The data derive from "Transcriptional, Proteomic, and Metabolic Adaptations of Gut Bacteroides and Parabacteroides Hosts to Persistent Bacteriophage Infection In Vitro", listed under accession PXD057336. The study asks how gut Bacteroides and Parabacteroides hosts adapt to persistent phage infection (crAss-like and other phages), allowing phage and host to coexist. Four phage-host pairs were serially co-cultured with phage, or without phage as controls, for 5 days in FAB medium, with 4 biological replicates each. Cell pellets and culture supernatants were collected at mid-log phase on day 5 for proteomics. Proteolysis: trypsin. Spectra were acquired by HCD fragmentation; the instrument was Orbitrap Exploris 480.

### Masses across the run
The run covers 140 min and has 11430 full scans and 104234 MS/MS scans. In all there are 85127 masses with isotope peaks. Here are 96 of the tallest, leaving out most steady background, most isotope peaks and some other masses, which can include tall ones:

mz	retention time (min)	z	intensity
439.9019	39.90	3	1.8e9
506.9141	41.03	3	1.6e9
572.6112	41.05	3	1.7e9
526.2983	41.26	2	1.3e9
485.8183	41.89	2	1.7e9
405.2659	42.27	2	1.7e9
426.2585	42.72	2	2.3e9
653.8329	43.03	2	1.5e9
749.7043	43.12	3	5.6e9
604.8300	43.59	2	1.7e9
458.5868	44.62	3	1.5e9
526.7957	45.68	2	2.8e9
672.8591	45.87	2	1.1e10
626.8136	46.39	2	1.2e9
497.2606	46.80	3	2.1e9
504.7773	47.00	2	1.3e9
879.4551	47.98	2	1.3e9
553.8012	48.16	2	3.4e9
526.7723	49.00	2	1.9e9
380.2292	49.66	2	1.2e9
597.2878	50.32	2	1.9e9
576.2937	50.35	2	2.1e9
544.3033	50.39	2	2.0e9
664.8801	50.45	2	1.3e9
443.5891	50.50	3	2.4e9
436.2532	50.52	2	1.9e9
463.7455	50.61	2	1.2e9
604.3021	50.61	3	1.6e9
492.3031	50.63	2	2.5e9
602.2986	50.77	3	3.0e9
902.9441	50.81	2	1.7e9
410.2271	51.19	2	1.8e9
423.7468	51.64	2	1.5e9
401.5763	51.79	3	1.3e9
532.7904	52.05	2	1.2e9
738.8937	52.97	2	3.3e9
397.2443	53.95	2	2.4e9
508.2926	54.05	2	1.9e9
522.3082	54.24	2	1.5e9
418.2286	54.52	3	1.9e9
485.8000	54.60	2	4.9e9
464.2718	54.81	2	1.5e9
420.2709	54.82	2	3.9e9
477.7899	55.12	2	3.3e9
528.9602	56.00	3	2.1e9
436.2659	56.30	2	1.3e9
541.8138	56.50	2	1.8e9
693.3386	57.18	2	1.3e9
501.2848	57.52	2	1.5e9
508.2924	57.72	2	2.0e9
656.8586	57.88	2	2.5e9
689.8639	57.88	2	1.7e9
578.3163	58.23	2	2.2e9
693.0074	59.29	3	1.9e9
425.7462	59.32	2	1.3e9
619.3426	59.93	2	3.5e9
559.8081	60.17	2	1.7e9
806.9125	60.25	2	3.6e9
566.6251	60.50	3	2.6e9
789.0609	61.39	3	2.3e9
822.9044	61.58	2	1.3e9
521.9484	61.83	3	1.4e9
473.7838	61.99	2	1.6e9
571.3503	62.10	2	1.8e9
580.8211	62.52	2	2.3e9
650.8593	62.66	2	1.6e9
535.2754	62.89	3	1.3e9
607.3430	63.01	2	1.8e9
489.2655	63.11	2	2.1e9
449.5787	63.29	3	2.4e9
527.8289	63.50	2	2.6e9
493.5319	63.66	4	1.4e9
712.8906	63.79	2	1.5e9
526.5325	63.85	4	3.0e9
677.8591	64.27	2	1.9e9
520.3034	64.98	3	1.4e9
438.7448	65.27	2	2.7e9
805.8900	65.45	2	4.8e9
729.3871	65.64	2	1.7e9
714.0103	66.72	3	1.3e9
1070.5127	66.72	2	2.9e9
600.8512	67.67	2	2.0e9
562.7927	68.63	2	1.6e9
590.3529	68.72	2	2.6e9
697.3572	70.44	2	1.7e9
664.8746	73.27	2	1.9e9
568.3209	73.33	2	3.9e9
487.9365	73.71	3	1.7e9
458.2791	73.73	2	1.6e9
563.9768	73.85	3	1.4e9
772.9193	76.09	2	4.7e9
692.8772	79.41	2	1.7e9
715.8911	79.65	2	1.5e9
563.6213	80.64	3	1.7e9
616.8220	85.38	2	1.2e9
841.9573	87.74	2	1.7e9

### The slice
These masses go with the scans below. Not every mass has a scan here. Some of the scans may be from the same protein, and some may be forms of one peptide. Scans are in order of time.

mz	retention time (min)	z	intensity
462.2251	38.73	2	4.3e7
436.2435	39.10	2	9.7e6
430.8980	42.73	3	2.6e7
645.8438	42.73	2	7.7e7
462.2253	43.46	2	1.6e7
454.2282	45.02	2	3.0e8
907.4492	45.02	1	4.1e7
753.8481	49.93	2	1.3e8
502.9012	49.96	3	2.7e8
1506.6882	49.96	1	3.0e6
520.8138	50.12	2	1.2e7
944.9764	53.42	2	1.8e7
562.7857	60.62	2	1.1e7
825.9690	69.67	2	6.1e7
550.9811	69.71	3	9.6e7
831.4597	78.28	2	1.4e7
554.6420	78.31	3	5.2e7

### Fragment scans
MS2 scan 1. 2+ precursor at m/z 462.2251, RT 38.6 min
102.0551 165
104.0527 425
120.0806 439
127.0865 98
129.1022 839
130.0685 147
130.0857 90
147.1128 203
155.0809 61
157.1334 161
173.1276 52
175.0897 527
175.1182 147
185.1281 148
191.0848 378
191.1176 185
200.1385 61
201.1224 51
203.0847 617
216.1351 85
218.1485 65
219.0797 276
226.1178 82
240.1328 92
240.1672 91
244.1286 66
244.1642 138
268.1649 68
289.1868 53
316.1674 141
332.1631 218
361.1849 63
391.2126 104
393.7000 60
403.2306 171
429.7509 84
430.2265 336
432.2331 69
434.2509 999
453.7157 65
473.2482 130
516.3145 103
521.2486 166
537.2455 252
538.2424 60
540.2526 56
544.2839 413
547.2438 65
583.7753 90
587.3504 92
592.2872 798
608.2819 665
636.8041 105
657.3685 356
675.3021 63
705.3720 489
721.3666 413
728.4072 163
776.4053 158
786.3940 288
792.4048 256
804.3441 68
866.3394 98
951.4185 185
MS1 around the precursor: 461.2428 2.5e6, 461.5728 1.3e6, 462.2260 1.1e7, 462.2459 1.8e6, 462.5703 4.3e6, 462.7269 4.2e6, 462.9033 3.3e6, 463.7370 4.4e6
Likeliest peptide: MAIANTM(ox)R
How sure: more likely than not, 75%
Competing matches: M(ox)AIANTMR - less likely, 25%
The peaks do not settle the modification site.
Fragment matches, taking the likeliest candidate: 104.0527 -> imm M; 175.0897 -> a2; 175.1182 -> y1; 203.0847 -> b2; 316.1674 -> b3; 361.1849 -> y6++; 430.2265 -> precursor-CH4SO++; 453.7157 -> precursor-NH3++; 473.2482 -> y4-CH4SO; 537.2455 -> y4; 544.2839 -> y5-CH4SO; 608.2819 -> y5; 657.3685 -> y6-CH4SO; 721.3666 -> y6; 728.4072 -> y7-CH4SO; 792.4048 -> y7

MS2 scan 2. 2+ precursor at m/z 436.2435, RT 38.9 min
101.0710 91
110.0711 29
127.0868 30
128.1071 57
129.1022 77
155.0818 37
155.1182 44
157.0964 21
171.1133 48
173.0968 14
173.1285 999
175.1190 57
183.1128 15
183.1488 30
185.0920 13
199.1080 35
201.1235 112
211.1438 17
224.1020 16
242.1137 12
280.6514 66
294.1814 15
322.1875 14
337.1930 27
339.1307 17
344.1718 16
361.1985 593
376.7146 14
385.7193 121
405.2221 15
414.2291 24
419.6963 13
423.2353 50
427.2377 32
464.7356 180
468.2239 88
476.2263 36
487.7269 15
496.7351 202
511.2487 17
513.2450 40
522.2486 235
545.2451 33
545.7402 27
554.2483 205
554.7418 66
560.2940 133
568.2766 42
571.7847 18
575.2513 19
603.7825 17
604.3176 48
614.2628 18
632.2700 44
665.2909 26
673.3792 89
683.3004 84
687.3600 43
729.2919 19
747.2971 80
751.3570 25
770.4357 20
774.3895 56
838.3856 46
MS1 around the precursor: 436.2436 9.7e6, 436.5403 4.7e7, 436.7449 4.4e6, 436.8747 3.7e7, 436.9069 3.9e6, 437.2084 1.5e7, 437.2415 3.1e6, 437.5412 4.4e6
Likeliest peptide: TPLHTFR
How sure: almost certain, 99%
Fragment matches: 110.0711 -> imm H; 171.1133 -> a2; 175.1190 -> y1; 199.1080 -> b2; 280.6514 -> y4++; 294.1814 -> b3-H2O; 322.1875 -> y2; 337.1930 -> y5++; 376.7146 -> y6-H2O++; 385.7193 -> y6++; 405.2221 -> y3-H2O; 423.2353 -> y3; 427.2377 -> precursor-H2O++; 560.2940 -> y4; 673.3792 -> y5; 770.4357 -> y6

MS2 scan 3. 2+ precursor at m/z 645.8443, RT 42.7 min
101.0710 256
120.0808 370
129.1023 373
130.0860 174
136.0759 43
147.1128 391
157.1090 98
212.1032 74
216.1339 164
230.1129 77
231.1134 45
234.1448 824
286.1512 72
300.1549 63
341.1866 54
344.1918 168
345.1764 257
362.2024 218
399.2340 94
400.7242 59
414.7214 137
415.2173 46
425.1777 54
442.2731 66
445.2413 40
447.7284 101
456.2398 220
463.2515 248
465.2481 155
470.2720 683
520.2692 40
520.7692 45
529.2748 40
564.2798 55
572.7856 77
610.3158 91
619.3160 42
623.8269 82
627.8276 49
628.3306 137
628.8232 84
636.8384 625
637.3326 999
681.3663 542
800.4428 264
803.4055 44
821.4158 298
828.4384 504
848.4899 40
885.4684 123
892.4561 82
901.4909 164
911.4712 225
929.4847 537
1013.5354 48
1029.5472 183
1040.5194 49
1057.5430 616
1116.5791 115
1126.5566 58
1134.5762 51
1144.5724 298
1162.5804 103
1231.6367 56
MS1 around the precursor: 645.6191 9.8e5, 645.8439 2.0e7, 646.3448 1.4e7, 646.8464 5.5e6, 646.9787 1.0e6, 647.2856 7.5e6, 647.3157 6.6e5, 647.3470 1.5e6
Likeliest peptide: RELAPNFTQSK
How sure: almost certain, 99%
Fragment matches: 101.0710 -> imm Q; 120.0808 -> imm F; 129.1023 -> y1-H2O; 130.0860 -> y1-NH3; 147.1128 -> y1; 212.1032 -> internal PN; 216.1339 -> y2-H2O; 230.1129 -> internal TQ; 234.1448 -> y2; 286.1512 -> b2; 341.1866 -> b6++; 344.1918 -> y3-H2O; 345.1764 -> y3-NH3; 362.2024 -> y3; 399.2340 -> b3; 414.7214 -> b7++; 445.2413 -> y4-H2O; 456.2398 -> b8-H2O++; 463.2515 -> y4; 465.2481 -> b8++; 470.2720 -> b4; 520.2692 -> b9-H2O++; 520.7692 -> b9-H2O++ isotope; 529.2748 -> b9++; 564.2798 -> b10-NH3++; 572.7856 -> b10++; 610.3158 -> y5; 636.8384 -> precursor-H2O++; 637.3326 -> precursor-NH3++; 681.3663 -> b6; 800.4428 -> a7; 803.4055 -> y7-H2O; 821.4158 -> y7; 828.4384 -> b7; 892.4561 -> y8; 901.4909 -> a8; 911.4712 -> b8-H2O; 929.4847 -> b8; 1029.5472 -> a9; 1040.5194 -> b9-NH3; 1057.5430 -> b9; 1116.5791 -> y10-H2O; 1126.5566 -> b10-H2O; 1134.5762 -> y10; 1144.5724 -> b10

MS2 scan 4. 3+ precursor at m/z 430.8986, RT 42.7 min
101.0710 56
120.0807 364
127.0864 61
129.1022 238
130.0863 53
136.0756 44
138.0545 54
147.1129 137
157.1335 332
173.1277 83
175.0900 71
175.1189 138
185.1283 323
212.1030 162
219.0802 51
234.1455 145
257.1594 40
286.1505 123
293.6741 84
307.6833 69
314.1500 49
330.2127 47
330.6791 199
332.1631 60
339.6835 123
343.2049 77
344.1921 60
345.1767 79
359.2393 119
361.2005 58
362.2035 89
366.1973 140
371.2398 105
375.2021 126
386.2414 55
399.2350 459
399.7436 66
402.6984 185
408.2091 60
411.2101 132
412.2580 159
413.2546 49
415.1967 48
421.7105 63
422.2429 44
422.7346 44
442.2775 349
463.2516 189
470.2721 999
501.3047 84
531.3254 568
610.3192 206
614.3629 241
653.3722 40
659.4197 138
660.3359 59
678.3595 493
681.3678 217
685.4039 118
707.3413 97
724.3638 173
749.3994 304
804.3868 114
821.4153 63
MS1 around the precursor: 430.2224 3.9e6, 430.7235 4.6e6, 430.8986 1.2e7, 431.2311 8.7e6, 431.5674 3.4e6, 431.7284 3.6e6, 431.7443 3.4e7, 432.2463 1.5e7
Same neutral mass as scan 3, at another charge and at about the same time. Shared peaks include scan 3's b4, b6, y1, y2, y3, y4, y5 and y7.
Likeliest peptide: RELAPNFTQSK
How sure: almost certain, 99%
Fragment matches: 101.0710 -> imm Q; 120.0807 -> imm F; 129.1022 -> y1-H2O; 130.0863 -> y1-NH3; 147.1129 -> y1; 212.1030 -> internal PN; 234.1455 -> y2; 286.1505 -> b2; 344.1921 -> y3-H2O; 345.1767 -> y3-NH3; 362.2035 -> y3; 371.2398 -> a3; 399.2350 -> b3; 402.6984 -> y7-NH3++; 411.2101 -> y7++; 442.2775 -> a4; 463.2516 -> y4; 470.2721 -> b4; 610.3192 -> y5; 653.3722 -> a6; 681.3678 -> b6; 707.3413 -> y6-NH3; 724.3638 -> y6; 804.3868 -> y7-NH3; 821.4153 -> y7
Another precursor seems to contribute: LAM(ox)TAAIR, 2+, precursor 431.74. Ions: 175.1189 -> y1; 185.1283 -> b2; 332.1631 -> b3; 359.2393 -> y3; 531.3254 -> y5; 678.3595 -> y6; 749.3994 -> y7

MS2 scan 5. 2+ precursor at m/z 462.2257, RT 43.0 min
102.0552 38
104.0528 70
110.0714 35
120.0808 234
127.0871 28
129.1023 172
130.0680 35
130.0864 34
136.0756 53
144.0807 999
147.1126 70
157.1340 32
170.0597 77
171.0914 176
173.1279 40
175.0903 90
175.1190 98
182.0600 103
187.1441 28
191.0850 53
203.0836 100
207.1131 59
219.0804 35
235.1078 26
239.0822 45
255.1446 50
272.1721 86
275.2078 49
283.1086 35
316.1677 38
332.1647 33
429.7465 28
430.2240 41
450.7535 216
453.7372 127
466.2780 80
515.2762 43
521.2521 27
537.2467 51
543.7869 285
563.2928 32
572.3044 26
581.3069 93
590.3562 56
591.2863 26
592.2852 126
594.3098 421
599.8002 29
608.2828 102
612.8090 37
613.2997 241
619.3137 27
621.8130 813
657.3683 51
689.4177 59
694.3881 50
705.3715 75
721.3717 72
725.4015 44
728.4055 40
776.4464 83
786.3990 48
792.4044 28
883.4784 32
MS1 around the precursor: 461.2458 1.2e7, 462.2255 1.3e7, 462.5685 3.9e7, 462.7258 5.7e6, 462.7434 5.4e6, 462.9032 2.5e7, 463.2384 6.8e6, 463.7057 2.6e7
Likeliest peptide: MAIANTM(ox)R
How sure: more likely than not, 80%
Competing matches: M(ox)AIANTMR - less likely, 10%
The peaks do not settle the modification site.
Fragment matches, taking the likeliest candidate: 104.0528 -> imm M; 175.0903 -> a2; 175.1190 -> y1; 203.0836 -> b2; 316.1677 -> b3; 430.2240 -> precursor-CH4SO++; 537.2467 -> y4; 608.2828 -> y5; 657.3683 -> y6-CH4SO; 721.3717 -> y6; 728.4055 -> y7-CH4SO; 792.4044 -> y7

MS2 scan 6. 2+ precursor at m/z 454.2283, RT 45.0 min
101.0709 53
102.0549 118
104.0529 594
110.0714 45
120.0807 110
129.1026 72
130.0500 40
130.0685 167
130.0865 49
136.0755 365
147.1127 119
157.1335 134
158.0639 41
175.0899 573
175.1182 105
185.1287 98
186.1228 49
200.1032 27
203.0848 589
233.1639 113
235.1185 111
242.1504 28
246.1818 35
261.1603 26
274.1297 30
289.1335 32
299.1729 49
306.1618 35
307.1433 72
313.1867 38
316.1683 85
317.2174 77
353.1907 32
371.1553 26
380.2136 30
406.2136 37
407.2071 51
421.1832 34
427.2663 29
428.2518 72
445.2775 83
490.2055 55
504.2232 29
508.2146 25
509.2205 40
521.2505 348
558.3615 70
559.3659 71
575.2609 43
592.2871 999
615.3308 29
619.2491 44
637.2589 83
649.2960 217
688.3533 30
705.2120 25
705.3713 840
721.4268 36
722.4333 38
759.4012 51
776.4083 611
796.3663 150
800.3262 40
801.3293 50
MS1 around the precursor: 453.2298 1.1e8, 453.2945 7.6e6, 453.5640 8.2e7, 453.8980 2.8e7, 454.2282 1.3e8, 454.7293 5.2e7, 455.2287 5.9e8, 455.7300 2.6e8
Likeliest peptide: MAIANTMR
How sure: almost certain, 99%
Fragment matches: 104.0529 -> imm M; 157.1335 -> internal AI-CO; 175.0899 -> a2; 175.1182 -> y1; 185.1287 -> internal AI; 203.0848 -> b2; 289.1335 -> y2-NH3; 299.1729 -> internal IAN; 306.1618 -> y2; 316.1683 -> b3; 353.1907 -> y6++; 407.2071 -> y3; 504.2232 -> y4-NH3; 521.2505 -> y4; 575.2609 -> y5-NH3; 592.2871 -> y5; 705.3713 -> y6; 776.4083 -> y7
Another precursor seems to contribute: HPGESEYLQAVK, 3+, precursor 453.23. Ions: 147.1127 -> y1; 235.1185 -> b2; 246.1818 -> y2; 317.2174 -> y3; 421.1832 -> b4; 445.2775 -> y4; 508.2146 -> b5; 558.3615 -> y5; 637.2589 -> b6; 721.4268 -> y6; 800.3262 -> b7

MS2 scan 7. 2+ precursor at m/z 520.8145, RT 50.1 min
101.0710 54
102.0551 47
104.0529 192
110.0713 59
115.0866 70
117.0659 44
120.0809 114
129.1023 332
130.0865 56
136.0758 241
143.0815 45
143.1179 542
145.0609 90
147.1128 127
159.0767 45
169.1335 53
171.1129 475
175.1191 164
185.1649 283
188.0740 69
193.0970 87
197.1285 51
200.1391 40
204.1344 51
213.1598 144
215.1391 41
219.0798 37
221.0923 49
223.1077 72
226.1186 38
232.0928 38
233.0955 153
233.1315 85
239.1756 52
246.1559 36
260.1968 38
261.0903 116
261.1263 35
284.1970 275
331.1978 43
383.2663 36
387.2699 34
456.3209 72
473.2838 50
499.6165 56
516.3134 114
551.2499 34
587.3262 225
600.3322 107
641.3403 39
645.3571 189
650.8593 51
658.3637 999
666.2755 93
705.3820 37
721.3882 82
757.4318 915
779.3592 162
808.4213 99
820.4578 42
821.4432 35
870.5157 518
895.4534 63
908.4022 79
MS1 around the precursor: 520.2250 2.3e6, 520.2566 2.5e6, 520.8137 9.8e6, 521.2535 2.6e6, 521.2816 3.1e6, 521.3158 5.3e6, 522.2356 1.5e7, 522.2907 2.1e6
Likeliest peptide: AVIVANNIAR
How sure: almost certain, 99%
Fragment matches: 143.1179 -> a2; 171.1129 -> b2; 175.1191 -> y1; 185.1649 -> internal VI-CO; 213.1598 -> internal VI; 246.1559 -> y2; 284.1970 -> b3; 383.2663 -> b4; 473.2838 -> y4; 587.3262 -> y5; 641.3403 -> y6-NH3; 658.3637 -> y6; 757.4318 -> y7; 870.5157 -> y8

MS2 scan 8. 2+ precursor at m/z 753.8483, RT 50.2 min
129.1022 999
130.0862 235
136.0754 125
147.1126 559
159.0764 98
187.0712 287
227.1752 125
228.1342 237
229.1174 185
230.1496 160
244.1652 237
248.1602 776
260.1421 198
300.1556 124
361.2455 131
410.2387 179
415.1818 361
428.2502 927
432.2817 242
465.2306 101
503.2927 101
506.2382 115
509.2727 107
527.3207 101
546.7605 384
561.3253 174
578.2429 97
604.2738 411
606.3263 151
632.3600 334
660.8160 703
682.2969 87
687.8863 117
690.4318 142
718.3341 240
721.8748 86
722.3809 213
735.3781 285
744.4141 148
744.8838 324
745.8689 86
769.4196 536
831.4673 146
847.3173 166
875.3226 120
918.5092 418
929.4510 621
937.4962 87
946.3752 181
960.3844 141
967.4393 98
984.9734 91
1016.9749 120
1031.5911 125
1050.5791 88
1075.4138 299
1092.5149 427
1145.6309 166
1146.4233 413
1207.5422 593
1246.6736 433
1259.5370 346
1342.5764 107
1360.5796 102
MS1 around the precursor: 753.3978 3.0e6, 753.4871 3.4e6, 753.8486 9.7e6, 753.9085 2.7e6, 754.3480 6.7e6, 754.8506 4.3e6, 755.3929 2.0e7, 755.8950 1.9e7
Likeliest peptide: ADIDYC(cam)HAEALTK
How sure: almost certain, 99%
Fragment matches: 129.1022 -> y1-H2O; 130.0862 -> y1-NH3; 136.0754 -> imm Y; 147.1126 -> y1; 159.0764 -> a2; 187.0712 -> b2; 229.1174 -> internal DI; 230.1496 -> y2-H2O; 248.1602 -> y2; 300.1556 -> b3; 361.2455 -> y3; 415.1818 -> b4; 432.2817 -> y4; 465.2306 -> y8++; 546.7605 -> y9++; 561.3253 -> y5; 578.2429 -> b5; 604.2738 -> y10++; 632.3600 -> y6; 660.8160 -> y11++; 718.3341 -> y12++; 769.4196 -> y7; 929.4510 -> y8; 946.3752 -> b8; 1075.4138 -> b9; 1092.5149 -> y9; 1207.5422 -> y10; 1259.5370 -> b11; 1342.5764 -> b12-H2O; 1360.5796 -> b12
Another precursor seems to contribute: MKTNLSSQITLNR, 2+, precursor 753.41. Ions: 260.1421 -> b2; 503.2927 -> y4; 831.4673 -> y7; 1031.5911 -> y9; 1145.6309 -> y10; 1246.6736 -> y11

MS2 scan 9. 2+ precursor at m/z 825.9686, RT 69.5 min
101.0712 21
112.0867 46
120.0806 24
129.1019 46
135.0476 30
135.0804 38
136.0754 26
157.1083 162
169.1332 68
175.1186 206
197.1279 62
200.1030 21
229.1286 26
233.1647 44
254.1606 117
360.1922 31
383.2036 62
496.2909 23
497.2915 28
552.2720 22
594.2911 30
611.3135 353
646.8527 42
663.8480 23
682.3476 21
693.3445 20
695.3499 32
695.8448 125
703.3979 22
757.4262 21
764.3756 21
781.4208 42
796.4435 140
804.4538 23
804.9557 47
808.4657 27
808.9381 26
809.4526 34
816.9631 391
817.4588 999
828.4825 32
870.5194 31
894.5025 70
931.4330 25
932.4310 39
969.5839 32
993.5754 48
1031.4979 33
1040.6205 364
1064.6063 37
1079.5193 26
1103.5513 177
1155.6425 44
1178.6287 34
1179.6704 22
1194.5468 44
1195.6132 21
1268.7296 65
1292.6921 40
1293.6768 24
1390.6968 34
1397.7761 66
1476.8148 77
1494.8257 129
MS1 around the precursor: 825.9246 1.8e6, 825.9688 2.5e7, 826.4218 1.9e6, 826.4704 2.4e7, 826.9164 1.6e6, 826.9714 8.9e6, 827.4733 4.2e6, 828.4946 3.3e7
Compared with scan 7, the neutral mass is about 610.31 Da heavier. The peaks in common include scan 7's y1, y7 and y8. Shifted by that mass: scan 7's b2 to 781.4208 (b7 here), b3 to 894.5025 (b8 here), b4 to 993.5754 (b9 here).
Likeliest peptide: RPELDAVIVANNIAR
How sure: almost certain, 99%
Fragment matches: 112.0867 -> imm R-NH3; 157.1083 -> y1-H2O; 175.1186 -> y1; 229.1286 -> y2-NH3; 254.1606 -> b2; 383.2036 -> b3; 496.2909 -> b4; 497.2915 -> b9++; 594.2911 -> b5-NH3; 611.3135 -> b5; 646.8527 -> b12++; 682.3476 -> b6; 703.3979 -> b13++; 757.4262 -> y7; 781.4208 -> b7; 816.9631 -> precursor-H2O++; 817.4588 -> precursor-NH3++; 870.5194 -> y8; 894.5025 -> b8; 969.5839 -> y9; 993.5754 -> b9; 1040.6205 -> y10; 1064.6063 -> b10; 1155.6425 -> y11; 1268.7296 -> y12; 1292.6921 -> b12; 1397.7761 -> y13; 1476.8148 -> b14; 1494.8257 -> y14

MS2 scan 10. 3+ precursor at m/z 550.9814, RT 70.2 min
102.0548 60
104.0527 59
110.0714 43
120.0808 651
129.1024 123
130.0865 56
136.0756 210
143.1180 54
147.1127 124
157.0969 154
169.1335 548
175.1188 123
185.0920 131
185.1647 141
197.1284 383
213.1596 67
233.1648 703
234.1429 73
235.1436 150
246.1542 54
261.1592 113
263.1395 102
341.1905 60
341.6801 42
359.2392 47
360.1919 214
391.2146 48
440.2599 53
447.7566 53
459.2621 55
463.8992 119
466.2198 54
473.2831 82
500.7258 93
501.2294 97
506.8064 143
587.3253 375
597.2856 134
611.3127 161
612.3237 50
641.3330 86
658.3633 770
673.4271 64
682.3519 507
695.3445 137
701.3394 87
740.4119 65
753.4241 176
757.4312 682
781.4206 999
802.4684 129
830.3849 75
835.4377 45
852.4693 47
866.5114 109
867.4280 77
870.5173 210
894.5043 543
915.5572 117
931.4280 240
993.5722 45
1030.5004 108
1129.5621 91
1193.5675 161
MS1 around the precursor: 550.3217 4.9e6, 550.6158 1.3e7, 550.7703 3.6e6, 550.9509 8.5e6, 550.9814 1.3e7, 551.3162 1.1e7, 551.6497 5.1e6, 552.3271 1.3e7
Same neutral mass as scan 9, in a different charge state. Recurring here: that scan's b5, b6, b7, b8, b9, y1, y7 and y8.
Likeliest peptide: RPELDAVIVANNIAR
How sure: almost certain, 99%
Fragment matches: 102.0548 -> imm E; 175.1188 -> y1; 185.1647 -> internal VI-CO; 213.1596 -> internal VI; 246.1542 -> y2; 341.6801 -> b6++; 359.2392 -> y3; 391.2146 -> b7++; 447.7566 -> b8++; 473.2831 -> y4; 587.3253 -> y5; 611.3127 -> b5; 641.3330 -> y6-NH3; 658.3633 -> y6; 682.3519 -> b6; 740.4119 -> y7-NH3; 753.4241 -> a7; 757.4312 -> y7; 781.4206 -> b7; 866.5114 -> a8; 870.5173 -> y8; 894.5043 -> b8; 993.5722 -> b9
Another precursor seems to contribute: FIPVYVTENM(ox)VGHK, 3+, precursor 550.62. Ions: 147.1127 -> y1; 261.1592 -> b2; 341.1905 -> y3; 440.2599 -> y4; 701.3394 -> y6; 830.3849 -> y7; 931.4280 -> y8; 1030.5004 -> y9; 1193.5675 -> y10

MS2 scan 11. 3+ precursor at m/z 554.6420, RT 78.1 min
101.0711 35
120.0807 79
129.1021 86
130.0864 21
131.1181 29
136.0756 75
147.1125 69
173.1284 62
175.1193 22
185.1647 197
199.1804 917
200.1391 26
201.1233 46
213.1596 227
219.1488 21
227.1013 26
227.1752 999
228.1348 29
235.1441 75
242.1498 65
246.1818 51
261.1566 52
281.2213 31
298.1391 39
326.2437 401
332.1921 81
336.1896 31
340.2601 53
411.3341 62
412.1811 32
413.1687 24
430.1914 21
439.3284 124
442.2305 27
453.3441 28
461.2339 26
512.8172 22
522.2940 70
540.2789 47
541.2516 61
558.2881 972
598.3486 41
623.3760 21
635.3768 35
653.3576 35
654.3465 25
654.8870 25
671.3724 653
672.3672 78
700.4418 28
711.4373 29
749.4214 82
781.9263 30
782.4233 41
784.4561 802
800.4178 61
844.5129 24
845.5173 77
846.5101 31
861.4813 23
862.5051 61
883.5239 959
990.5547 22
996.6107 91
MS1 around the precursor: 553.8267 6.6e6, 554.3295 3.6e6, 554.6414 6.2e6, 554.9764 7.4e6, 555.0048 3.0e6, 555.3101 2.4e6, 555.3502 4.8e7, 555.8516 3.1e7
Likeliest peptide: VTDKDIQINIFEVK
How sure: highly likely, 90%
Fragment matches: 101.0711 -> imm Q; 120.0807 -> imm F; 129.1021 -> y1-H2O; 130.0864 -> y1-NH3; 147.1125 -> y1; 173.1284 -> a2; 201.1233 -> b2; 246.1818 -> y2; 298.1391 -> b3-H2O; 522.2940 -> y4; 635.3768 -> y5; 654.3465 -> b6-H2O; 749.4214 -> y6; 781.9263 -> y13++; 782.4233 -> y13++ isotope; 800.4178 -> b7; 862.5051 -> y7; 990.5547 -> y8
Another precursor seems to contribute: LLVILPEANK, 2+, precursor 555.35. Ions: 227.1752 -> b2; 261.1566 -> y2; 326.2437 -> b3; 332.1921 -> y3; 439.3284 -> b4; 461.2339 -> y4; 558.2881 -> y5; 671.3724 -> y6; 784.4561 -> y7; 883.5239 -> y8; 996.6107 -> y9

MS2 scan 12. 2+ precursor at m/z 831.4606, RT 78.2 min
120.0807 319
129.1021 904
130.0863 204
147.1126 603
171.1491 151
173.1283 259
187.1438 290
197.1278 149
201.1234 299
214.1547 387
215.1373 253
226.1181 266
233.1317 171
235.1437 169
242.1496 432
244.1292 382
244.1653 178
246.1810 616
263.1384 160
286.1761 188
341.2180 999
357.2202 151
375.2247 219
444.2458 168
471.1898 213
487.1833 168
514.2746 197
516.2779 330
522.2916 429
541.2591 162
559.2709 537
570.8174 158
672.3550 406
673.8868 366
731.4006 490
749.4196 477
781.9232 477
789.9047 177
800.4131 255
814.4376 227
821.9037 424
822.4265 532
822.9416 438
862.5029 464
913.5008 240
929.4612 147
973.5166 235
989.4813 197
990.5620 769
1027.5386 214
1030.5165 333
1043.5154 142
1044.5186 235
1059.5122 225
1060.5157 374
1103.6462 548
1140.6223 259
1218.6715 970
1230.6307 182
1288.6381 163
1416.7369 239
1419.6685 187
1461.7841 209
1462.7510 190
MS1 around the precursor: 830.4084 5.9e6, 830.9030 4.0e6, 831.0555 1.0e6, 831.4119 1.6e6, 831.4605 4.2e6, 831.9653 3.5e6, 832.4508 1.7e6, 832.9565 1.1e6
The same neutral mass as scan 11, at another charge and at about the same time. Recurring here: that scan's b7, y1, y2, y4, y6, y7, y8 and y13++.
Likeliest peptide: VTDKDIQINIFEVK
How sure: almost certain, 99%
Fragment matches: 120.0807 -> imm F; 129.1021 -> y1-H2O; 130.0863 -> y1-NH3; 147.1126 -> y1; 173.1283 -> a2; 201.1234 -> b2; 214.1547 -> internal IQ-CO; 242.1496 -> internal IQ; 244.1292 -> internal DK; 246.1810 -> y2; 341.2180 -> internal INI; 375.2247 -> y3; 444.2458 -> b4; 514.2746 -> b9++; 522.2916 -> y4; 541.2591 -> b5-H2O; 559.2709 -> b5; 570.8174 -> b10++; 672.3550 -> b6; 673.8868 -> y11++; 731.4006 -> y12++; 749.4196 -> y6; 781.9232 -> y13++; 800.4131 -> b7; 822.9416 -> precursor-NH3++; 862.5029 -> y7; 913.5008 -> b8; 990.5620 -> y8; 1027.5386 -> b9; 1103.6462 -> y9; 1140.6223 -> b10; 1218.6715 -> y10; 1416.7369 -> b12; 1461.7841 -> y12
Another precursor seems to contribute: TIAFSITDGQLPSNAK, 2+, precursor 831.94. Ions: 215.1373 -> b2; 286.1761 -> b3; 516.2779 -> y5; 814.4376 -> y8; 1030.5165 -> y10; 1230.6307 -> y12

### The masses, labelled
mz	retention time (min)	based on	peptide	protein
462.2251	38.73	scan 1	MAIANTM(ox)R (site uncertain)	rpsC
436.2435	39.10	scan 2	TPLHTFR	rpsC
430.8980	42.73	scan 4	RELAPNFTQSK	a variant or close relative of rpsC
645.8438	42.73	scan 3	RELAPNFTQSK	a variant or close relative of rpsC
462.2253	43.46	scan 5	MAIANTM(ox)R (site uncertain)	rpsC
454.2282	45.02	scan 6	MAIANTMR	rpsC
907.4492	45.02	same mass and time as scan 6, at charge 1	MAIANTMR	rpsC
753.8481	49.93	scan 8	ADIDYC(cam)HAEALTK	rpsC
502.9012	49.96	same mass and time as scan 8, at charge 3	ADIDYC(cam)HAEALTK	rpsC
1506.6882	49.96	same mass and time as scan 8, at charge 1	ADIDYC(cam)HAEALTK	rpsC
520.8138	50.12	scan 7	AVIVANNIAR	rpsC
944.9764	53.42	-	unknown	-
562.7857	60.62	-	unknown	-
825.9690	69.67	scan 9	RPELDAVIVANNIAR	rpsC
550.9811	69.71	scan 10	RPELDAVIVANNIAR	rpsC
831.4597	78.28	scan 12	VTDKDIQINIFEVK	rpsC
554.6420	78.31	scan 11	VTDKDIQINIFEVK	rpsC

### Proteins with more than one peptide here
- Scans 1, 2, 3, 4, 5, 6, 7, 8, 9, 10, 11 and 12: 7 peptides of Small ribosomal subunit protein uS3 (rpsC, Q8A482, Bacteroides thetaiotaomicron) or of its close relatives.